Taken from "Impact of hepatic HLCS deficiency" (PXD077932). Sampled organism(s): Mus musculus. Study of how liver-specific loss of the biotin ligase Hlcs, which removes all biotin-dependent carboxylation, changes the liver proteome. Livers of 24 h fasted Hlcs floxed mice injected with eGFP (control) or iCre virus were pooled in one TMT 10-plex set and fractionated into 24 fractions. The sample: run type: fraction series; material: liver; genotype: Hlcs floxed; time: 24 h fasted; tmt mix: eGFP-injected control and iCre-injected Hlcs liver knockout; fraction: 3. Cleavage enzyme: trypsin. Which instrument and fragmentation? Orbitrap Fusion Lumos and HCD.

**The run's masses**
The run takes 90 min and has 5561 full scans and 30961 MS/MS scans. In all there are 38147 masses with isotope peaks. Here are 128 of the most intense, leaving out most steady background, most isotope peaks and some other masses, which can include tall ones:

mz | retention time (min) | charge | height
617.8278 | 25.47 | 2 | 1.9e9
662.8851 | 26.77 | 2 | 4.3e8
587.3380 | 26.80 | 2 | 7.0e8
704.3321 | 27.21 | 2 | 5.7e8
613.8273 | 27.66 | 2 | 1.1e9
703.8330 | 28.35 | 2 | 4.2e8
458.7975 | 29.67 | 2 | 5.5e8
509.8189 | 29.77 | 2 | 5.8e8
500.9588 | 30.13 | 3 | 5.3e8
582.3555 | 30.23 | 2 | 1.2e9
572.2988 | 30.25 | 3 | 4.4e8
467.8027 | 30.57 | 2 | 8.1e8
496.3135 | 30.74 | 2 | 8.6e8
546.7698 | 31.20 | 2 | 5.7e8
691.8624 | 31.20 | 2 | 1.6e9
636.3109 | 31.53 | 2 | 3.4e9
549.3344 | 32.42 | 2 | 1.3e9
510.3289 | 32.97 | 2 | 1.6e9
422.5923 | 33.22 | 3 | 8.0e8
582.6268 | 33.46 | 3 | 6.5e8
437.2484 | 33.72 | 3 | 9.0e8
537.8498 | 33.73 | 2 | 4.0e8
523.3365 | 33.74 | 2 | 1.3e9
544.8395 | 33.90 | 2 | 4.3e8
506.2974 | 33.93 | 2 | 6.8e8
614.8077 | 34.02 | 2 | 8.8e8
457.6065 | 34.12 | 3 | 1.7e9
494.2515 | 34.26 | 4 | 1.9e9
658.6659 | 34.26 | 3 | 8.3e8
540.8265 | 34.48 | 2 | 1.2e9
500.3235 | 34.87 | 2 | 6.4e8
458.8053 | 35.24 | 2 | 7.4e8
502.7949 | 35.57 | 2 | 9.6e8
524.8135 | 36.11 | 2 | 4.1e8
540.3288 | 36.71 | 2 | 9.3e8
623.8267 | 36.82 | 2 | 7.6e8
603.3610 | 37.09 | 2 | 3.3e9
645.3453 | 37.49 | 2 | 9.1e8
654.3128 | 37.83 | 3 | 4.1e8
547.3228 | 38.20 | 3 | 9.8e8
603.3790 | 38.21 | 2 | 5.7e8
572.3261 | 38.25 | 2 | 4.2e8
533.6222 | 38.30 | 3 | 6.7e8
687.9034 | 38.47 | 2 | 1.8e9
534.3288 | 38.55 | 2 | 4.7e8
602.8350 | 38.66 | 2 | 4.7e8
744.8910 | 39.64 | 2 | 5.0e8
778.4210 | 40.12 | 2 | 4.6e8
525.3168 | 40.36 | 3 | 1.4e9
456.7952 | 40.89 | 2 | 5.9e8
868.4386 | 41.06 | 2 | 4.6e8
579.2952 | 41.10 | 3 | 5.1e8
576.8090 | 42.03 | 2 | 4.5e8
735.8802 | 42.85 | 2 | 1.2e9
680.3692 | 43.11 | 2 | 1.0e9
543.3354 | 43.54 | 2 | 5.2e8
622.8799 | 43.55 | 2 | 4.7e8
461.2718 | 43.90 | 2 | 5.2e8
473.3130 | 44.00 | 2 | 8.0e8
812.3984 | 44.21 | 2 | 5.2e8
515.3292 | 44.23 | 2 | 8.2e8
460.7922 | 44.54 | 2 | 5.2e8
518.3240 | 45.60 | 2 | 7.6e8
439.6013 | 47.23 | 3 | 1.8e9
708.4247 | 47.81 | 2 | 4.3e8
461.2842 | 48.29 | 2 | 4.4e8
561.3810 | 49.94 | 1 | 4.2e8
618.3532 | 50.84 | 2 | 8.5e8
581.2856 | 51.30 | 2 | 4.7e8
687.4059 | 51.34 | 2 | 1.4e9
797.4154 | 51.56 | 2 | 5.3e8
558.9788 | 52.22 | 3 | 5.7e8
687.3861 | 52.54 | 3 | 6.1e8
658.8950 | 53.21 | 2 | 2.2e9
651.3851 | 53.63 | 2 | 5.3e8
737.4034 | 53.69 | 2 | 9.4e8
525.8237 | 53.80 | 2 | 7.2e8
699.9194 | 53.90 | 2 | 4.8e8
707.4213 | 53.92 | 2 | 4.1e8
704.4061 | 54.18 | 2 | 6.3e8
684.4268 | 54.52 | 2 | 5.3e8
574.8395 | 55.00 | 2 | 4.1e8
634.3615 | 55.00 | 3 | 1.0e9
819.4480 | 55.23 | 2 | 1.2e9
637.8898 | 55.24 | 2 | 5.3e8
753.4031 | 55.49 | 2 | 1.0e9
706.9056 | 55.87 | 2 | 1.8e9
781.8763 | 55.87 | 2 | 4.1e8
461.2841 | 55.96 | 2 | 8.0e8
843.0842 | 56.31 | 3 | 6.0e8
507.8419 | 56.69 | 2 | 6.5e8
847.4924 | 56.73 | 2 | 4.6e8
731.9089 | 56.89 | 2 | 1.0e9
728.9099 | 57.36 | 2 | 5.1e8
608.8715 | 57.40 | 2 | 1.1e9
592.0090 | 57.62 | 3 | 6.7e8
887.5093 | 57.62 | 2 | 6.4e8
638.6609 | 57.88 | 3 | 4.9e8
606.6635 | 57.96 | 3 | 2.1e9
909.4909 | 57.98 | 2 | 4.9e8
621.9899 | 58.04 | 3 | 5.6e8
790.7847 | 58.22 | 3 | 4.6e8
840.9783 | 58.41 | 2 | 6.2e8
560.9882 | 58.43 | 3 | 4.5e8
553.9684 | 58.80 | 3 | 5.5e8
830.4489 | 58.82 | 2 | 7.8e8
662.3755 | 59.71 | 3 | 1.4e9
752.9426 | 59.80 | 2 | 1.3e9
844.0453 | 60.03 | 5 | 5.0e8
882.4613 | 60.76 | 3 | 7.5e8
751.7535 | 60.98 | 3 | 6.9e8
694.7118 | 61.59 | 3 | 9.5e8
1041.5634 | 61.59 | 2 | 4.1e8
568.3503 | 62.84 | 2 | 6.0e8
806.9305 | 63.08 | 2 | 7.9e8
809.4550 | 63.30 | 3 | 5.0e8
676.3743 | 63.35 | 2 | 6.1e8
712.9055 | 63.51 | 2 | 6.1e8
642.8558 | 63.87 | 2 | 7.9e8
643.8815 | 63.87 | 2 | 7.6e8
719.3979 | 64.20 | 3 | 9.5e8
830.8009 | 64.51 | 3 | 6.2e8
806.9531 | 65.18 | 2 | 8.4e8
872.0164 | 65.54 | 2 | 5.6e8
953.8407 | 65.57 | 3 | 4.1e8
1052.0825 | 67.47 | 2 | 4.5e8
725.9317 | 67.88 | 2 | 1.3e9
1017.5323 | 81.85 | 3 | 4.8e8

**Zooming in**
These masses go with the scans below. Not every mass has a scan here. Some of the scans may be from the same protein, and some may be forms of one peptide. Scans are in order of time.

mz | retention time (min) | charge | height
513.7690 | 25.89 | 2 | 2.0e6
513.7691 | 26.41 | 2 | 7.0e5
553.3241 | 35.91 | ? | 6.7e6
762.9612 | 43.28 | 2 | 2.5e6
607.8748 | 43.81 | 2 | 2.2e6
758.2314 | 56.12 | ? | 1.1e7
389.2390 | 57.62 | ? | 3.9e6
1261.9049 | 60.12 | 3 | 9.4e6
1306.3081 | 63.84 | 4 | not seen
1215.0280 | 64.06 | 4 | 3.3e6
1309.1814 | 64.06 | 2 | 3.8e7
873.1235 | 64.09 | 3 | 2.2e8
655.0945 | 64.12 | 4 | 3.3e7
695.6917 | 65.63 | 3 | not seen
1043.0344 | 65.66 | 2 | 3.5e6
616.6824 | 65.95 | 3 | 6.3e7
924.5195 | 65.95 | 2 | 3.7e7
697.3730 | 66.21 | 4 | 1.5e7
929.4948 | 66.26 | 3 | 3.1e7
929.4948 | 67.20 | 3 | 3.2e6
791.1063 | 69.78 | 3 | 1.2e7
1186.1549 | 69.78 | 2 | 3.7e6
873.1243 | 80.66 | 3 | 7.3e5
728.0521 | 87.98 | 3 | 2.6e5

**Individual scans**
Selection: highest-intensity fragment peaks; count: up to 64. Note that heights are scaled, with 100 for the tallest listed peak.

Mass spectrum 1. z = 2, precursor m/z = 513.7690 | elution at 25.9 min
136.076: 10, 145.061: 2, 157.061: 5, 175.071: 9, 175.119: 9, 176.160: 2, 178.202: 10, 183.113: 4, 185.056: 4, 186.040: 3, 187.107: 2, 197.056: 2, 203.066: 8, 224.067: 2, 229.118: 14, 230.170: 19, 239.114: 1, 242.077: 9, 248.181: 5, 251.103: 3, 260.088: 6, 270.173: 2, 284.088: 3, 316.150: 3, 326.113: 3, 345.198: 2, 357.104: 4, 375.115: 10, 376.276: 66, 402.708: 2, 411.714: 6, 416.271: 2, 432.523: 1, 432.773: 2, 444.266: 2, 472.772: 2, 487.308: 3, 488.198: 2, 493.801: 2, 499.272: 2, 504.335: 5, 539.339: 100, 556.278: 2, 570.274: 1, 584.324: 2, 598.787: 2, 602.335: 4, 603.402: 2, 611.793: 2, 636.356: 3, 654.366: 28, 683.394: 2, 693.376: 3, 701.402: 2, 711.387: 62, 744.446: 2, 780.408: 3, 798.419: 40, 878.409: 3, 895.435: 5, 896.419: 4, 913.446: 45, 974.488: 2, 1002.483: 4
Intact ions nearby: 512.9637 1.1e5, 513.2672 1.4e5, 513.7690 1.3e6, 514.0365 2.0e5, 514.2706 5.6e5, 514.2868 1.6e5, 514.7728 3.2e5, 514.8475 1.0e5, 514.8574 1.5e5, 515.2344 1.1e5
Leading candidate: SGDDIYK[+229.1629] (confidence 95%)
Protein: Predicted gene 28919 (Gm28919, A0A087WP35)
Peak labels: 136.076 [imm. Y], 145.061 [b2], 230.170 [intact tag], 242.077 [b3-H2O], 260.088 [b3], 357.104 [b4-H2O], 375.115 [b4], 376.276 [y1], 488.198 [b5], 539.339 [y2]

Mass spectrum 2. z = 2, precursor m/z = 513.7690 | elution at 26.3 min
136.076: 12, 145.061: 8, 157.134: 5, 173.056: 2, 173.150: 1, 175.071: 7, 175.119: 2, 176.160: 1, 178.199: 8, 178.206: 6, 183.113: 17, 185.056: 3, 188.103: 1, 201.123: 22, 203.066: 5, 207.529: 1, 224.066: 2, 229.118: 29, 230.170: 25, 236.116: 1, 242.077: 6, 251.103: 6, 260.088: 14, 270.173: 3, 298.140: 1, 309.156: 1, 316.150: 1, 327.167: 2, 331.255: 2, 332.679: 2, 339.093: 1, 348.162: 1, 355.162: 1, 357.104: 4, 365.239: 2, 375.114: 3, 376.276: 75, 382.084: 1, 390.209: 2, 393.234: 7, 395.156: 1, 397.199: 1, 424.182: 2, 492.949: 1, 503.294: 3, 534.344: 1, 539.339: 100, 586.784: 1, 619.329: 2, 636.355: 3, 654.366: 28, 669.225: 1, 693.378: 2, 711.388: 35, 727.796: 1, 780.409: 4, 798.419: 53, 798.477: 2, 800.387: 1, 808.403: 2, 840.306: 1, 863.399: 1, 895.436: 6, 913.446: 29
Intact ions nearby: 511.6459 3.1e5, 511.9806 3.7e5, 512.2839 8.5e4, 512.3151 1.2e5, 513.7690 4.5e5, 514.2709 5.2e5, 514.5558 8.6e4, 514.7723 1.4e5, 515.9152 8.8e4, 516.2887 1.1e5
The same precursor as scan 1 and at about the same time. The peaks in common include scan 1's b2, b3, b4, y1 and y2.
Leading candidate: SGDDIYK[+229.1629] (confidence 95%)
Protein: Predicted gene 28919 (Gm28919, A0A087WP35)
Peak labels: 136.076 [imm. Y], 145.061 [b2], 230.170 [intact tag], 242.077 [b3-H2O], 260.088 [b3], 357.104 [b4-H2O], 375.114 [b4], 376.276 [y1], 539.339 [y2]

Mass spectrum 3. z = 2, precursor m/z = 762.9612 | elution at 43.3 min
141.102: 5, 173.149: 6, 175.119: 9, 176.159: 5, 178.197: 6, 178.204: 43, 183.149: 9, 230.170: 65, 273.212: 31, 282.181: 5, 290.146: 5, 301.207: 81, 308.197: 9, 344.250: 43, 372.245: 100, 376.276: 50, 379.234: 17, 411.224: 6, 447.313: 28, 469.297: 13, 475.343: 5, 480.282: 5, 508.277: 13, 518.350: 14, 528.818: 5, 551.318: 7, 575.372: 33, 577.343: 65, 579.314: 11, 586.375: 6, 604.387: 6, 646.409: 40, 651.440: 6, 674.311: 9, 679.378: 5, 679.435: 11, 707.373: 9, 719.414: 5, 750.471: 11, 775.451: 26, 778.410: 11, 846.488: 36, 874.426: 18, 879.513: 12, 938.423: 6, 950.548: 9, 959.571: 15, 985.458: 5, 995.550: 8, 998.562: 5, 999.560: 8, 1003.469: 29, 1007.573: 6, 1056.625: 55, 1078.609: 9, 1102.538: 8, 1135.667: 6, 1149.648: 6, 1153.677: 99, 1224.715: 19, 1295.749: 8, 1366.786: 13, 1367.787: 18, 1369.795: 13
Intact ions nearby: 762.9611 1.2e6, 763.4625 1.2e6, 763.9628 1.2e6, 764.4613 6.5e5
Leading candidate: no confident match

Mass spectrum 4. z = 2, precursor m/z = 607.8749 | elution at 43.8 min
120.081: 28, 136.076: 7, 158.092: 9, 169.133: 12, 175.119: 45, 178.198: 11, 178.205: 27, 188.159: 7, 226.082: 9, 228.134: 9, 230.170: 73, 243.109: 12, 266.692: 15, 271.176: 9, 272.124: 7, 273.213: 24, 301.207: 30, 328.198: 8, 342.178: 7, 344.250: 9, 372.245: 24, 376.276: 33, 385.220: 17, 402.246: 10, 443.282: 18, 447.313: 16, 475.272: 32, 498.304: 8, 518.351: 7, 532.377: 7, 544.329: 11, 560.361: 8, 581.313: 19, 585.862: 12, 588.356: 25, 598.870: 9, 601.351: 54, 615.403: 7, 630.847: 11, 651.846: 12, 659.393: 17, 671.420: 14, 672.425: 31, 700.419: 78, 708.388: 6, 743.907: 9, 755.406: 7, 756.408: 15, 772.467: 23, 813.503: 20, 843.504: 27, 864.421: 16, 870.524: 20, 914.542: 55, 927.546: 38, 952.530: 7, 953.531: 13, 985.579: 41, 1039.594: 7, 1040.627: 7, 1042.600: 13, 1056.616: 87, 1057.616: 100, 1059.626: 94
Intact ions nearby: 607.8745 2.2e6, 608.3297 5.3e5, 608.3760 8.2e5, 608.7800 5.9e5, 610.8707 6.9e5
Leading candidate: [+229.1629]-AAATGVIGGIR (confidence 99%)
Protein: Serine protease inhibitor A3K (Serpina3k, P07759)
Peak labels: 158.092 [y1-NH3], 175.119 [y1], 228.134 [int. IGG], 230.170 [intact tag], 271.176 [y2-NH3], 273.213 [a1], 301.207 [b1], 328.198 [y3-NH3], 344.250 [a2], 372.245 [b2], 385.220 [y4-NH3], 402.246 [y4], 443.282 [b3], 498.304 [y5-NH3], 544.329 [b4], 598.870 [prec-H2O++], 601.351 [b5], 671.420 [y7], 672.425 [a6], 700.419 [b6], 772.467 [y8], 813.503 [b7], 843.504 [y9], 870.524 [b8], 914.542 [y10], 927.546 [b9], 1040.627 [b10]

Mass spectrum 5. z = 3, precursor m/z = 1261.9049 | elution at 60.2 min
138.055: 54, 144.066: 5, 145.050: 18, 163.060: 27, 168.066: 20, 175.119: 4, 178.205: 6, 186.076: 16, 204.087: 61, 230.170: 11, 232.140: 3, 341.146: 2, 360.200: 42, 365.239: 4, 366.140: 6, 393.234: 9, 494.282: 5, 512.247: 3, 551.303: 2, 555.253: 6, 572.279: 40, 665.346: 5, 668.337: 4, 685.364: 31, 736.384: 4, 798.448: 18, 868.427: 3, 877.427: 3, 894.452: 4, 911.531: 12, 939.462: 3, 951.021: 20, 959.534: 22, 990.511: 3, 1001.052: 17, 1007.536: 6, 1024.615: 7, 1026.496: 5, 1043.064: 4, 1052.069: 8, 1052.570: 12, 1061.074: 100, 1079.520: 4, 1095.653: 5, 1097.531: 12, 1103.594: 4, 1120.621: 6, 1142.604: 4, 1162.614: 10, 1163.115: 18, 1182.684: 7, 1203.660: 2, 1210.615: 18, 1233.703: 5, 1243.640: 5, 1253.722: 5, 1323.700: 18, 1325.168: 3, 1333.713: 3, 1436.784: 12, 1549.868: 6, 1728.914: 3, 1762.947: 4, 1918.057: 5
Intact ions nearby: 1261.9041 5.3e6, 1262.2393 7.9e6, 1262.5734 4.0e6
Leading candidate: [+229.1629]-YTGN[+1864.6342]ASALLILPDQGR as its M+1 isotope (confidence 90%)
Protein: Serine protease inhibitor A3K (Serpina3k, P07759)
Peak labels: 138.055 [oxonium HexNAc fragment], 144.066 [oxonium HexNAc fragment], 168.066 [oxonium HexNAc-2H2O], 175.119 [y1], 186.076 [oxonium HexNAc-H2O], 204.087 [oxonium HexNAc], 230.170 [intact tag], 232.140 [y2], 341.146 [int. PDQ], 360.200 [y3], 365.239 [a1], 366.140 [oxonium HexHexNAc], 393.234 [b1], 494.282 [b2], 551.303 [b3], 555.253 [y5-NH3], 572.279 [y5], 665.346 [b4], 668.337 [y6-NH3], 685.364 [y6], 736.384 [b5], 798.448 [y7], 877.427 [b7-NH3], 894.452 [b7], 911.531 [y8], 959.534 [Y0++], 990.511 [b8-NH3], 1007.536 [b8], 1024.615 [y9], 1061.074 [Y1++], 1095.653 [y10], 1103.594 [b9-NH3], 1120.621 [b9], 1162.614 [Y2++], 1163.115 [Y2++ 13C], 1182.684 [y11], 1233.703 [b10], 1243.640 [Y3++], 1253.722 [y12], 1918.057 [Y0]

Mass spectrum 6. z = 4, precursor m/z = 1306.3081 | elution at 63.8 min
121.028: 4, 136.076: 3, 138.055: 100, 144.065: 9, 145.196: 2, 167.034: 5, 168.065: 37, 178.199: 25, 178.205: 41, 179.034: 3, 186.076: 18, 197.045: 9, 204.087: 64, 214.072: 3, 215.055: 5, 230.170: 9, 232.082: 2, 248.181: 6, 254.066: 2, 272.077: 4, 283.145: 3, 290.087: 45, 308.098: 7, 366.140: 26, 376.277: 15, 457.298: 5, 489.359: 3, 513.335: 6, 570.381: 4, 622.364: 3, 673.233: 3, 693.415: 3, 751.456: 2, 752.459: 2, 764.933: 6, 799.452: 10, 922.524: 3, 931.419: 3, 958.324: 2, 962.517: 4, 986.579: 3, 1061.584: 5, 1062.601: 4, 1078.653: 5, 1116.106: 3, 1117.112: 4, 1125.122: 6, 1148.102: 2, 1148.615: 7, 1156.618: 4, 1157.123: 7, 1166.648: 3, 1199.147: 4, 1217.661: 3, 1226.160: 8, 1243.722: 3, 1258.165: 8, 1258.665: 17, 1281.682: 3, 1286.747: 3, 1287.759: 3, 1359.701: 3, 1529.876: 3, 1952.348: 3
Leading candidate: [+229.1629]-NLINDYVSN[+2908.9848]QTQGM[+15.9949]IK[+229.1629] as its M+1 isotope (confidence 90%)
Protein: Serine protease inhibitor A3K (Serpina3k, P07759)
Peak labels: 136.076 [imm. Y], 138.055 [oxonium HexNAc fragment], 144.065 [oxonium HexNAc fragment], 168.065 [oxonium HexNAc-2H2O], 186.076 [oxonium HexNAc-H2O], 204.087 [oxonium HexNAc], 230.170 [intact tag], 290.087 [oxonium NeuGc-H2O], 308.098 [oxonium NeuGc], 366.140 [oxonium HexHexNAc], 376.277 [y1], 457.298 [b2], 489.359 [y2], 570.381 [b3], 693.415 [y4], 799.452 [b5], 922.524 [y6], 962.517 [b6], 986.579 [y7-CH4SO], 1061.584 [b7], 1148.615 [b8], 1156.618 [Y0++], 1157.123 [Y0++ 13C], 1258.165 [Y1++], 1258.665 [Y1++ 13C], 1359.701 [Y2++]

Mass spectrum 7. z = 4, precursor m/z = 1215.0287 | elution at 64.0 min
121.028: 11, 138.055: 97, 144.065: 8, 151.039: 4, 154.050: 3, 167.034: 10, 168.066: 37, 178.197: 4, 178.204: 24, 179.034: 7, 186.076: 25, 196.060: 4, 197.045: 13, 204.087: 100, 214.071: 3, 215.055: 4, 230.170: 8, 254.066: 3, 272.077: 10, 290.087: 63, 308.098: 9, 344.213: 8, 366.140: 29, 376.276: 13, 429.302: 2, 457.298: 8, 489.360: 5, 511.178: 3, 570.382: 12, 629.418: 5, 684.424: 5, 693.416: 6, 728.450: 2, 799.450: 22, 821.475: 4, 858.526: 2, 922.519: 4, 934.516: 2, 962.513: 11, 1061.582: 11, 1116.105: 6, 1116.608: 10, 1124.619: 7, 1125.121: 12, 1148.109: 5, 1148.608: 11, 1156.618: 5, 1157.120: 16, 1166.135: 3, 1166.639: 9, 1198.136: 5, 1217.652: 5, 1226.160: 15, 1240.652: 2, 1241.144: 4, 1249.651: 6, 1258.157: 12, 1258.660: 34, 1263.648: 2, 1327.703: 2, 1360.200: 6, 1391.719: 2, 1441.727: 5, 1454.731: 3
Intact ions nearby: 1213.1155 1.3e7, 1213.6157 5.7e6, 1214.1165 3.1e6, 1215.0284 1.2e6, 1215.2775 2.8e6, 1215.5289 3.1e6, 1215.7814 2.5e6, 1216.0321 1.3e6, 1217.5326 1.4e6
Leading candidate: [+229.1629]-NLINDYVSN[+2543.8526]QTQGM[+15.9949]IK[+229.1629] as its M+1 isotope (confidence 90%)
Protein: Serine protease inhibitor A3K (Serpina3k, P07759)
Peak labels: 138.055 [oxonium HexNAc fragment], 144.065 [oxonium HexNAc fragment], 168.066 [oxonium HexNAc-2H2O], 186.076 [oxonium HexNAc-H2O], 204.087 [oxonium HexNAc], 230.170 [intact tag], 290.087 [oxonium NeuGc-H2O], 308.098 [oxonium NeuGc], 344.213 [b1], 366.140 [oxonium HexHexNAc], 376.276 [y1], 429.302 [a2], 457.298 [b2], 489.360 [y2], 570.382 [b3], 629.418 [y4-CH4SO], 684.424 [b4], 693.416 [y4], 799.450 [b5], 821.475 [y5], 858.526 [y6-CH4SO], 922.519 [y6], 934.516 [a6], 962.513 [b6], 1061.582 [b7], 1148.608 [b8], 1156.618 [Y0++], 1157.120 [Y0++ 13C], 1258.157 [Y1++], 1258.660 [Y1++ 13C]

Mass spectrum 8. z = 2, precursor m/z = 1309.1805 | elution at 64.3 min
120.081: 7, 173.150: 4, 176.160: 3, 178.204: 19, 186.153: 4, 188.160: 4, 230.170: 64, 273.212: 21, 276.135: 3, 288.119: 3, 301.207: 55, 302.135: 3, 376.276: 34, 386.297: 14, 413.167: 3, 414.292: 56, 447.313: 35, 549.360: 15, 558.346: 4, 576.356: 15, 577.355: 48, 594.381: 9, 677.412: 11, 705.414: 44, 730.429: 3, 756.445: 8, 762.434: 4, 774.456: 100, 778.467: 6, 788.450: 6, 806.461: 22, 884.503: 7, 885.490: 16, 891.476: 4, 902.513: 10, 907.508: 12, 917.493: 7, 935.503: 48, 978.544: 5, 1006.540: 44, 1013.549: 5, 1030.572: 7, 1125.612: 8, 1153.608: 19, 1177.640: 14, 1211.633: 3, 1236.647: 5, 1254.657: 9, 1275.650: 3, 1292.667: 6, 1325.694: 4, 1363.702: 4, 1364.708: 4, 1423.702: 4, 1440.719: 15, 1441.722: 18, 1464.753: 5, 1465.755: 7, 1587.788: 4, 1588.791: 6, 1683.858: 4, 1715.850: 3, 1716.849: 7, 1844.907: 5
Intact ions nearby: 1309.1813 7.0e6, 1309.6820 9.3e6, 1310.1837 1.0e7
Leading candidate: [+229.1629]-ALYQTEAFTADFQQPTEAK[+229.1629] (confidence 99%)
Protein: Serine protease inhibitor A3K (Serpina3k, P07759)
Peak labels: 120.081 [imm. F], 230.170 [intact tag], 273.212 [a1], 276.135 [int. FQ], 288.119 [int. TAD], 301.207 [b1], 302.135 [int. TEA], 376.276 [y1], 386.297 [a2], 414.292 [b2], 447.313 [y2], 549.360 [a3], 558.346 [y3-H2O], 576.356 [y3], 577.355 [b3], 705.414 [b4], 756.445 [y5-H2O], 774.456 [y5], 778.467 [a5], 788.450 [b5-H2O], 806.461 [b5], 884.503 [y6-H2O], 885.490 [y6-NH3], 902.513 [y6], 907.508 [a6], 917.493 [b6-H2O], 935.503 [b6], 978.544 [a7], 1006.540 [b7], 1013.549 [y7-NH3], 1030.572 [y7], 1125.612 [a8], 1153.608 [b8], 1177.640 [y8], 1236.647 [b9-H2O], 1254.657 [b9], 1275.650 [y9-NH3], 1292.667 [y9], 1325.694 [b10], 1363.702 [y10], 1364.708 [y10 13C], 1423.702 [b11-NH3], 1440.719 [b11], 1441.722 [b11 13C], 1464.753 [y11], 1465.755 [y11 13C], 1587.788 [b12], 1588.791 [b12 13C], 1715.850 [b13]

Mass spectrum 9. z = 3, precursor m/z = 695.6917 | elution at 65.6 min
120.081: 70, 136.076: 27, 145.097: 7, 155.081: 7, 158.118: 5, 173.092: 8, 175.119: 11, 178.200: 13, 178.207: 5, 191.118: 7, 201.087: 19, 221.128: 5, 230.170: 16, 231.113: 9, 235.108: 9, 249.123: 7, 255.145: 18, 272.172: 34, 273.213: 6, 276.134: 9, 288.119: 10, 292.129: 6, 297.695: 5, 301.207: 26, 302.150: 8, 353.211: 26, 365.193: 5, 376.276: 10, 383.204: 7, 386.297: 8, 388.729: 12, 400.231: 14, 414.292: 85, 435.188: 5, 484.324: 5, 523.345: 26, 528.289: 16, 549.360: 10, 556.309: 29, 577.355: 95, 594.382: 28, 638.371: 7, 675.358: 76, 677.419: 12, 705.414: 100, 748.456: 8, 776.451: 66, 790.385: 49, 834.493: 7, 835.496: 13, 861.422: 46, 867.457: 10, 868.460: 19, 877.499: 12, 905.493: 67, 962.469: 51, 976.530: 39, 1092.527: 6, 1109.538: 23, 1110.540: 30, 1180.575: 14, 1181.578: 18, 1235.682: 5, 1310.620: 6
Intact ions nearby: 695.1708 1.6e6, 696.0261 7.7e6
Leading candidate: [+229.1629]-ALYQAEAFTADFQQPR (confidence 99%)
Protein: a variant or close relative of Serine protease inhibitor A3K (Serpina3k, P07759)
Peak labels: 120.081 [imm. F], 136.076 [imm. Y], 145.097 [int. TA-CO], 155.081 [int. TA-H2O], 173.092 [int. TA], 175.119 [y1], 201.087 [int. AE], 221.128 [int. FT-CO], 230.170 [intact tag], 231.113 [int. FT-H2O], 249.123 [int. FT], 255.145 [y2-NH3], 272.172 [y2], 273.213 [a1], 276.134 [int. FQ], 288.119 [int. TAD], 292.129 [int. YQ], 301.207 [b1], 383.204 [y3-NH3], 386.297 [a2], 400.231 [y3], 414.292 [b2], 435.188 [int. FTAD], 528.289 [y4], 549.360 [a3], 577.355 [b3], 675.358 [y5], 677.419 [a4], 705.414 [b4], 748.456 [a5], 776.451 [b5], 790.385 [y6], 861.422 [y7], 877.499 [a6], 905.493 [b6], 962.469 [y8], 976.530 [b7], 1109.538 [y9], 1110.540 [y9 13C], 1180.575 [y10], 1181.578 [y10 13C]

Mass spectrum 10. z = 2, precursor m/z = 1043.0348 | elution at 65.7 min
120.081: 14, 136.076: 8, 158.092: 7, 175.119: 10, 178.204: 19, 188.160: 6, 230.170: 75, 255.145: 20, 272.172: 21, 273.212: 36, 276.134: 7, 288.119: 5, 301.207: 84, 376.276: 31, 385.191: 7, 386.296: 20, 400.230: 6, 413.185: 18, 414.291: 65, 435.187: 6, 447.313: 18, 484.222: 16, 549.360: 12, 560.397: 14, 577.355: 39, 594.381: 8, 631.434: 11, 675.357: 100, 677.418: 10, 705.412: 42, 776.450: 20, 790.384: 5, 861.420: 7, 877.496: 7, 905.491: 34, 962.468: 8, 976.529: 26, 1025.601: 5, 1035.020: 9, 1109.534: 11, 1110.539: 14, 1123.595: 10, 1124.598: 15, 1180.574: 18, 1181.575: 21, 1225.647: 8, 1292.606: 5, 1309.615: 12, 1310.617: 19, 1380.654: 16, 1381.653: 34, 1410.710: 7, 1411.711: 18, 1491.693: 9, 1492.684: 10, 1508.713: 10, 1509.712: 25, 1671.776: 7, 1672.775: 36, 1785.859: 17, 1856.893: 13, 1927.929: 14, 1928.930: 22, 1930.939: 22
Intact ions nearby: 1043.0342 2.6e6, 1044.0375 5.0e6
The same neutral mass as scan 9, in a different charge state and at about the same time. The peaks in common include scan 9's y2, y3, y5, y6, y7, y8, y9 and y10.
Leading candidate: [+229.1629]-ALYQAEAFTADFQQPR (confidence 99%)
Protein: a variant or close relative of Serine protease inhibitor A3K (Serpina3k, P07759)
Peak labels: 120.081 [imm. F], 136.076 [imm. Y], 158.092 [y1-NH3], 175.119 [y1], 230.170 [intact tag], 255.145 [y2-NH3], 272.172 [y2], 273.212 [a1], 276.134 [int. FQ], 288.119 [int. TAD], 301.207 [b1], 386.296 [a2], 400.230 [y3], 414.291 [b2], 435.187 [int. FTAD], 549.360 [a3], 577.355 [b3], 675.357 [y5], 677.418 [a4], 705.412 [b4], 776.450 [b5], 790.384 [y6], 861.420 [y7], 877.496 [a6], 905.491 [b6], 962.468 [y8], 976.529 [b7], 1109.534 [y9], 1110.539 [y9 13C], 1123.595 [b8], 1180.574 [y10], 1181.575 [y10 13C], 1309.615 [y11], 1380.654 [y12], 1410.710 [b11], 1491.693 [y13-NH3], 1492.684 [y13-NH3 13C], 1508.713 [y13], 1671.776 [y14]

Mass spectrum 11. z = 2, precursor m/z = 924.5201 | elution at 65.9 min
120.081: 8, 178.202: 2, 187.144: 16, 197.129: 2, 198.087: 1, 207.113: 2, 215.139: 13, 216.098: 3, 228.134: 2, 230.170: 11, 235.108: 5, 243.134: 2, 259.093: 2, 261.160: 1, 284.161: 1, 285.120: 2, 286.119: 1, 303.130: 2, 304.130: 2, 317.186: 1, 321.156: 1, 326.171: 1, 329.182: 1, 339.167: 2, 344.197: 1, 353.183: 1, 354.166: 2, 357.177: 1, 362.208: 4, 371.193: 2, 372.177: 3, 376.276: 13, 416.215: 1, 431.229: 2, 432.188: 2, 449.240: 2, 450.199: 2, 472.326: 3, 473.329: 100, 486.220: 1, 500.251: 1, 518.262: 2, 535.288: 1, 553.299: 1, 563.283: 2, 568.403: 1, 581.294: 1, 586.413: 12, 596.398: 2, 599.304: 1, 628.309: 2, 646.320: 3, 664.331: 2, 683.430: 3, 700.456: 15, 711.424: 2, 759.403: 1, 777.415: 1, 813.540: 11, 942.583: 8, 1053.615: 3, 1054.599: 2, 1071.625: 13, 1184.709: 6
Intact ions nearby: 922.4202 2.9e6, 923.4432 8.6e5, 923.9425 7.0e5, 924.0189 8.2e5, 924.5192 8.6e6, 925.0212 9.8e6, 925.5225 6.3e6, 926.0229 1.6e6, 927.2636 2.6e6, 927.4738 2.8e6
Leading candidate: TLFSSQIEELNLPK[+229.1629] (confidence 99%)
Protein: a variant or close relative of Serine protease inhibitor A3K (Serpina3k, P07759)
Peak labels: 120.081 [imm. F], 187.144 [a2], 197.129 [b2-H2O], 198.087 [int. SQ-H2O], 207.113 [int. FS-CO], 215.139 [b2], 216.098 [int. SQ], 228.134 [int. LN], 230.170 [intact tag], 235.108 [int. FS], 243.134 [int. IE], 259.093 [int. EE], 261.160 [int. LF], 285.120 [int. SSQ-H2O], 303.130 [int. SSQ], 329.182 [int. SQI], 339.167 [int. ELN-H2O], 344.197 [b3-H2O], 353.183 [int. QIE-H2O], 354.166 [int. IEE-H2O], 357.177 [int. ELN], 362.208 [b3], 371.193 [int. QIE], 372.177 [int. IEE], 376.276 [y1], 416.215 [int. SSQI], 431.229 [b4-H2O], 449.240 [b4], 450.199 [int. FSSQ], 473.329 [y2], 486.220 [int. EELN], 518.262 [b5-H2O], 568.403 [y3-H2O], 586.413 [y3], 646.320 [b6-H2O], 664.331 [b6], 683.430 [y4-NH3], 700.456 [y4], 759.403 [b7-H2O], 777.415 [b7], 813.540 [y5], 942.583 [y6], 1053.615 [y7-H2O], 1054.599 [y7-NH3], 1071.625 [y7], 1184.709 [y8]

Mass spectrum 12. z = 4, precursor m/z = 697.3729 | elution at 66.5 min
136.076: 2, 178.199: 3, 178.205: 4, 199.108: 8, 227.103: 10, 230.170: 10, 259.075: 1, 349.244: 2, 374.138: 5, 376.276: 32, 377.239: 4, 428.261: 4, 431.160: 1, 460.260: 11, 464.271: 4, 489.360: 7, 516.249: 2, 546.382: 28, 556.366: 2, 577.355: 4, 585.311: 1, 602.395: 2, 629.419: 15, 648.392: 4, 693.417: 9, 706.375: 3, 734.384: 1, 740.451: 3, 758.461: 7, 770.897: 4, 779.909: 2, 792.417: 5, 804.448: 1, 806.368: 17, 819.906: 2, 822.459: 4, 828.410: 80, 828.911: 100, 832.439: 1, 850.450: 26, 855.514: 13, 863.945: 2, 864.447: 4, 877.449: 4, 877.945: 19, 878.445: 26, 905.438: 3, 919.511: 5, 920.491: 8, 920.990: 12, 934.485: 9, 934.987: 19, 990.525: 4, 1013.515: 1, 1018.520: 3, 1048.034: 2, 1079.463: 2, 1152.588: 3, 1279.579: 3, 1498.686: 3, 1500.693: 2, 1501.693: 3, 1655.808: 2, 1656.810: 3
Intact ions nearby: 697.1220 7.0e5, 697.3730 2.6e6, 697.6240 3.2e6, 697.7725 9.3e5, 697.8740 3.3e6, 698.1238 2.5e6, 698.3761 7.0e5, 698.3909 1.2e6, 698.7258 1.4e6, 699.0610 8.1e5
Leading candidate: [+229.1629]-FSIASDYRLEEDVLPEM[+15.9949]GIK[+229.1629] (confidence 99%)
Protein: Serine protease inhibitor A3K (Serpina3k, P07759) (or a close relative)
Peak labels: 136.076 [imm. Y], 199.108 [int. PE-CO], 227.103 [int. PE], 230.170 [intact tag], 349.244 [a1], 374.138 [int. PEM[+15.9949]], 376.276 [y1], 377.239 [b1], 428.261 [y6-CH4SO++], 431.160 [int. PEM[+15.9949]G], 460.260 [y6++], 464.271 [b2], 489.360 [y2], 546.382 [y3], 577.355 [b3], 585.311 [b8++], 629.419 [y4-CH4SO], 648.392 [b4], 693.417 [y4], 706.375 [b10++], 758.461 [y5-CH4SO], 770.897 [b11++], 804.448 [y5-H2O], 822.459 [y5], 828.410 [b12++], 828.911 [b12++ 13C], 832.439 [b6-H2O], 850.450 [b6], 855.514 [y6-CH4SO], 877.945 [b13++], 878.445 [b13++ 13C], 919.511 [y6], 934.485 [b14++], 934.987 [b14++ 13C], 1013.515 [b7], 1152.588 [b8-NH3], 1655.808 [b12], 1656.810 [b12 13C]

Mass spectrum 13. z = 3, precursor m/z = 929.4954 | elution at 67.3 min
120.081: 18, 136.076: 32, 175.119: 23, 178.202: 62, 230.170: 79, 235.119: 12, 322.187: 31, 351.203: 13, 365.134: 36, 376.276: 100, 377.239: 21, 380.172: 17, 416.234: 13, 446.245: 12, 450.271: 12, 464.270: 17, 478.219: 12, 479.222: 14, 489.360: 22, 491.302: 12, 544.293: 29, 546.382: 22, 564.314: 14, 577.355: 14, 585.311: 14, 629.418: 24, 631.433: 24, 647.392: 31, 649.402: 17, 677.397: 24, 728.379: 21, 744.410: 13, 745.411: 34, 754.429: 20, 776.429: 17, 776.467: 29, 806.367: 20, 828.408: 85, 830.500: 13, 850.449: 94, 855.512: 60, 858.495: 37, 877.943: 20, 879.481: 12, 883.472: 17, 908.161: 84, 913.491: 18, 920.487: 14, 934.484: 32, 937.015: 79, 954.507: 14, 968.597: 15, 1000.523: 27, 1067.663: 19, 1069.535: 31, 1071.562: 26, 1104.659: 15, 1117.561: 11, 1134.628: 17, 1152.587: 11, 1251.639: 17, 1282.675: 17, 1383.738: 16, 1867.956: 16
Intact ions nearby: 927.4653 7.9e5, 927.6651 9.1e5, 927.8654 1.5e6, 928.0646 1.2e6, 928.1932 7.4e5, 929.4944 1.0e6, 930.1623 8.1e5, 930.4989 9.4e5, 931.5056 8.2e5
Same neutral mass as scan 12, at another charge. Recurring here: that scan's b6, b8++, b12++, b13++, b14++, y1, y2 and y3.
Leading candidate: [+229.1629]-FSIASDYRLEEDVLPEM[+15.9949]GIK[+229.1629] (confidence 99%)
Protein: Serine protease inhibitor A3K (Serpina3k, P07759) (or a close relative)
Peak labels: 120.081 [imm. F], 136.076 [imm. Y], 230.170 [intact tag], 376.276 [y1], 377.239 [b1], 464.270 [b2], 489.360 [y2], 546.382 [y3], 577.355 [b3], 585.311 [b8++], 629.418 [y4-CH4SO], 828.408 [b12++], 850.449 [b6], 855.512 [y6-CH4SO], 877.943 [b13++], 908.161 [prec-CH4SO+++], 934.484 [b14++], 968.597 [y7-CH4SO], 1067.663 [y8-CH4SO], 1152.587 [b8-NH3], 1867.956 [b14]

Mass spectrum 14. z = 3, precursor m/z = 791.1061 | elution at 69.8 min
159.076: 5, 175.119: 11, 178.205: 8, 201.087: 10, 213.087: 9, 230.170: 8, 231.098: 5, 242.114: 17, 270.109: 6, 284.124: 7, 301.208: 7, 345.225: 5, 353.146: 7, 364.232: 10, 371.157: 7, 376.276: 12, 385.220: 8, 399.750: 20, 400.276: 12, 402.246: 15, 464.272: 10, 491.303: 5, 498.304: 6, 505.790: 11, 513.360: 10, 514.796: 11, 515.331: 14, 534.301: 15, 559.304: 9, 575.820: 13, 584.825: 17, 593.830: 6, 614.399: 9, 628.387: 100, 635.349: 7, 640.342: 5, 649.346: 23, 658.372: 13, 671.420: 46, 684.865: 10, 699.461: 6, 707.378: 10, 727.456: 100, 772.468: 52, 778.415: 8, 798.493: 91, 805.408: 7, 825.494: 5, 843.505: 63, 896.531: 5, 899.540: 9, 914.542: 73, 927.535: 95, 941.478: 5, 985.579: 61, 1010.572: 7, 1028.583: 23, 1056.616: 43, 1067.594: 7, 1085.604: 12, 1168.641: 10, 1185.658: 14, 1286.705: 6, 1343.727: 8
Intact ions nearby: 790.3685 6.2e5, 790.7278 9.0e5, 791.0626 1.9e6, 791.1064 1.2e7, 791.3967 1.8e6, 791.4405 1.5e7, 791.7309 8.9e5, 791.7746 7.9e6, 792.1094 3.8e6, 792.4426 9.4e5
Relative to scan 4, this peptide measures about 1156.56 Da heavier. The peaks in common include scan 4's b1, y1, y4, y7, y8, y9 and y10.
Leading candidate: [+229.1629]-AVLDVAETGTEAAAATGVIGGIR (confidence 99%)
Protein: Serine protease inhibitor A3K (Serpina3k, P07759)
Peak labels: 159.076 [int. TG], 175.119 [y1], 201.087 [int. AE], 213.087 [int. ET-H2O], 230.170 [intact tag], 231.098 [int. ET], 301.208 [b1], 345.225 [y3], 385.220 [y4-NH3], 400.276 [b2], 402.246 [y4], 498.304 [y5-NH3], 513.360 [b3], 515.331 [y5], 584.825 [y13-NH3++], 614.399 [y6], 628.387 [b4], 635.349 [y14-NH3++], 671.420 [y7], 699.461 [a5], 727.456 [b5], 772.468 [y8], 778.415 [y17-H2O++], 798.493 [b6], 825.494 [y9-H2O], 843.505 [y9], 896.531 [y10-H2O], 899.540 [a7], 914.542 [y10], 927.535 [b7], 985.579 [y11], 1010.572 [b8-H2O], 1028.583 [b8], 1056.616 [y12], 1067.594 [b9-H2O], 1085.604 [b9], 1168.641 [b10-H2O], 1185.658 [y13], 1286.705 [y14], 1343.727 [y15]
Another precursor seems to contribute: [+229.1629]-AGSNVM[+15.9949]QTFTFYASEDK[+229.1629] (3+, m/z 790.73): 376.276 [y1], 491.303 [y2], 559.304 [b4], 658.372 [b5], 707.378 [y4], 805.408 [b6], 941.478 [y6]

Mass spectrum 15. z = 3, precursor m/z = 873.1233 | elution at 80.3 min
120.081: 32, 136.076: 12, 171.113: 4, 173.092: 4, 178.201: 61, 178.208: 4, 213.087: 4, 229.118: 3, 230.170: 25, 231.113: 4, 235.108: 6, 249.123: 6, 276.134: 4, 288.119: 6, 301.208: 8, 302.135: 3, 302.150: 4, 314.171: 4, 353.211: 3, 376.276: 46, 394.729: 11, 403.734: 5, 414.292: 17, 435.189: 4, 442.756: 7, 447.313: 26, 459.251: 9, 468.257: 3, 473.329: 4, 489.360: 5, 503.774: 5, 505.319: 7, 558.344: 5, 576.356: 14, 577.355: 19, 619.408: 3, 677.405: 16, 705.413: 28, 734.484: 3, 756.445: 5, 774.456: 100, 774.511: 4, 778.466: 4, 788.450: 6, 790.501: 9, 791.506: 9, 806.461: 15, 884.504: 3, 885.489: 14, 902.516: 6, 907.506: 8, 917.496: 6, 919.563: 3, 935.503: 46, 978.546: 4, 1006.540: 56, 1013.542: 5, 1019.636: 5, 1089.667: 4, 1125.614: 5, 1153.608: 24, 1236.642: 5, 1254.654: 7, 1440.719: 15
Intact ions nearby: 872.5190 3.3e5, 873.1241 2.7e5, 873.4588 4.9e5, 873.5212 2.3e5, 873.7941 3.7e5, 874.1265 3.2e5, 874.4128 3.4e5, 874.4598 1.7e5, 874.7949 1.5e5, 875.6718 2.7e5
The same neutral mass as scan 8, in a different charge state, but 16 min later. Recurring here: that scan's b8, b9, b11, y1, y2, y3, y5 and y6.
Leading candidate: [+229.1629]-ALYQTEAFTADFQQPTEAK[+229.1629] (confidence 99%)
Protein: Serine protease inhibitor A3K (Serpina3k, P07759)
Peak labels: 120.081 [imm. F], 136.076 [imm. Y], 173.092 [int. TA], 230.170 [intact tag], 231.113 [int. FT-H2O], 249.123 [int. FT], 276.134 [int. FQ], 288.119 [int. TAD], 301.208 [b1], 302.135 [int. TEA], 376.276 [y1], 414.292 [b2], 435.189 [int. FTAD], 442.756 [y6-H2O++], 447.313 [y2], 558.344 [y3-H2O], 576.356 [y3], 577.355 [b3], 677.405 [y4], 705.413 [b4], 756.445 [y5-H2O], 774.456 [y5], 778.466 [a5], 788.450 [b5-H2O], 806.461 [b5], 884.504 [y6-H2O], 885.489 [y6-NH3], 902.516 [y6], 907.506 [a6], 917.496 [b6-H2O], 935.503 [b6], 978.546 [a7], 1006.540 [b7], 1013.542 [y7-NH3], 1125.614 [a8], 1153.608 [b8], 1236.642 [b9-H2O], 1254.654 [b9], 1440.719 [b11]

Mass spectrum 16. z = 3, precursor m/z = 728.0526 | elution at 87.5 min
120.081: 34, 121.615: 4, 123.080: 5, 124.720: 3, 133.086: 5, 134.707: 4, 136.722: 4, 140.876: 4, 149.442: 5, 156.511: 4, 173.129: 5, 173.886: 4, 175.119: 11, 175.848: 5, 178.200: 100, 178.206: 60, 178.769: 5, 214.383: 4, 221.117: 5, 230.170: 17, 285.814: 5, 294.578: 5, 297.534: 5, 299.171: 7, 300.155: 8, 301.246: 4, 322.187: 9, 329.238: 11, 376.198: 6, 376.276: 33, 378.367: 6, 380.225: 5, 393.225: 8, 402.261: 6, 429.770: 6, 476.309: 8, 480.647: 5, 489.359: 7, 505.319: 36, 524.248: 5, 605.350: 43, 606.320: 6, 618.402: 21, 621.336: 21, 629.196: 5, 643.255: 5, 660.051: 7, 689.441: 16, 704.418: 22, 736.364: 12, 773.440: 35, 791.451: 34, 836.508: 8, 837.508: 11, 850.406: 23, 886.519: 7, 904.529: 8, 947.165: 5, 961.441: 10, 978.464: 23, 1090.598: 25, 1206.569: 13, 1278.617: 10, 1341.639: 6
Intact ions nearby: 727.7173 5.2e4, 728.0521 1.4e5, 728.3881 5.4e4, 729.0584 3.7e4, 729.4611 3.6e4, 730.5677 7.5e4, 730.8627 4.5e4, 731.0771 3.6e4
Leading candidate: none found
Some peaks fit a peptide that may have been co-isolated: [+229.1629]-VFEVSLADLQNDEVAFR (3+, m/z 727.72): 175.119 [y1], 322.187 [y2], 393.225 [y3], 476.309 [b2], 605.350 [b3], 621.336 [y5], 704.418 [b4], 736.364 [y6], 791.451 [b5], 850.406 [y7], 904.529 [b6], 978.464 [y8], 1090.598 [b8], 1206.569 [y10]

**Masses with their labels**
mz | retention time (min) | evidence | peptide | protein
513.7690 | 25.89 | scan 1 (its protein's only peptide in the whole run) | SGDDIYK[+229.1629] | Predicted gene 28919 (A0A087WP35) (rests on one peptide)
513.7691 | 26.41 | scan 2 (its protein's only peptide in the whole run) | SGDDIYK[+229.1629] | Predicted gene 28919 (A0A087WP35) (rests on one peptide)
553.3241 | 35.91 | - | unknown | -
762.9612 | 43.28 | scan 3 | unknown | -
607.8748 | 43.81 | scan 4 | [+229.1629]-AAATGVIGGIR | Serpina3k
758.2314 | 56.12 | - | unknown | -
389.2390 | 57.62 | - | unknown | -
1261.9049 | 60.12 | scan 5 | [+229.1629]-YTGN[+1864.6342]ASALLILPDQGR as its M+1 isotope | Serpina3k
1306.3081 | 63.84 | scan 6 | [+229.1629]-NLINDYVSN[+2908.9848]QTQGM[+15.9949]IK[+229.1629] as its M+1 isotope | Serpina3k
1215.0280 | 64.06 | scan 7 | [+229.1629]-NLINDYVSN[+2543.8526]QTQGM[+15.9949]IK[+229.1629] as its M+1 isotope | Serpina3k
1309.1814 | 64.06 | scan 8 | [+229.1629]-ALYQTEAFTADFQQPTEAK[+229.1629] | Serpina3k
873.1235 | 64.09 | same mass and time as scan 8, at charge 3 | [+229.1629]-ALYQTEAFTADFQQPTEAK[+229.1629] | Serpina3k
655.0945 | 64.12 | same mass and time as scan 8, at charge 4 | [+229.1629]-ALYQTEAFTADFQQPTEAK[+229.1629] | Serpina3k
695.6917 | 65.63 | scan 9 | [+229.1629]-ALYQAEAFTADFQQPR | a variant or close relative of Serpina3k
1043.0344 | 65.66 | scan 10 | [+229.1629]-ALYQAEAFTADFQQPR | a variant or close relative of Serpina3k
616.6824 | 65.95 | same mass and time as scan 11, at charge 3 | TLFSSQIEELNLPK[+229.1629] | a variant or close relative of Serpina3k
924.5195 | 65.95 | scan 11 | TLFSSQIEELNLPK[+229.1629] | a variant or close relative of Serpina3k
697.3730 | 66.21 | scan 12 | [+229.1629]-FSIASDYRLEEDVLPEM[+15.9949]GIK[+229.1629] | Serpina3k (or a close relative)
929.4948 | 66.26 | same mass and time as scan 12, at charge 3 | [+229.1629]-FSIASDYRLEEDVLPEM[+15.9949]GIK[+229.1629] | Serpina3k (or a close relative)
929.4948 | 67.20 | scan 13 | [+229.1629]-FSIASDYRLEEDVLPEM[+15.9949]GIK[+229.1629] | Serpina3k (or a close relative)
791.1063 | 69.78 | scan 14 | [+229.1629]-AVLDVAETGTEAAAATGVIGGIR | Serpina3k
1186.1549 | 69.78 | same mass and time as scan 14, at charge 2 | [+229.1629]-AVLDVAETGTEAAAATGVIGGIR | Serpina3k
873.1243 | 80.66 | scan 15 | [+229.1629]-ALYQTEAFTADFQQPTEAK[+229.1629] | Serpina3k
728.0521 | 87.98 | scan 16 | unknown | -

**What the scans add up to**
- Scans 4, 5, 6, 7, 8, 9, 10, 11, 12, 13, 14 and 15: 8 peptides of Serine protease inhibitor A3K (Serpina3k, P07759) or of its close relatives.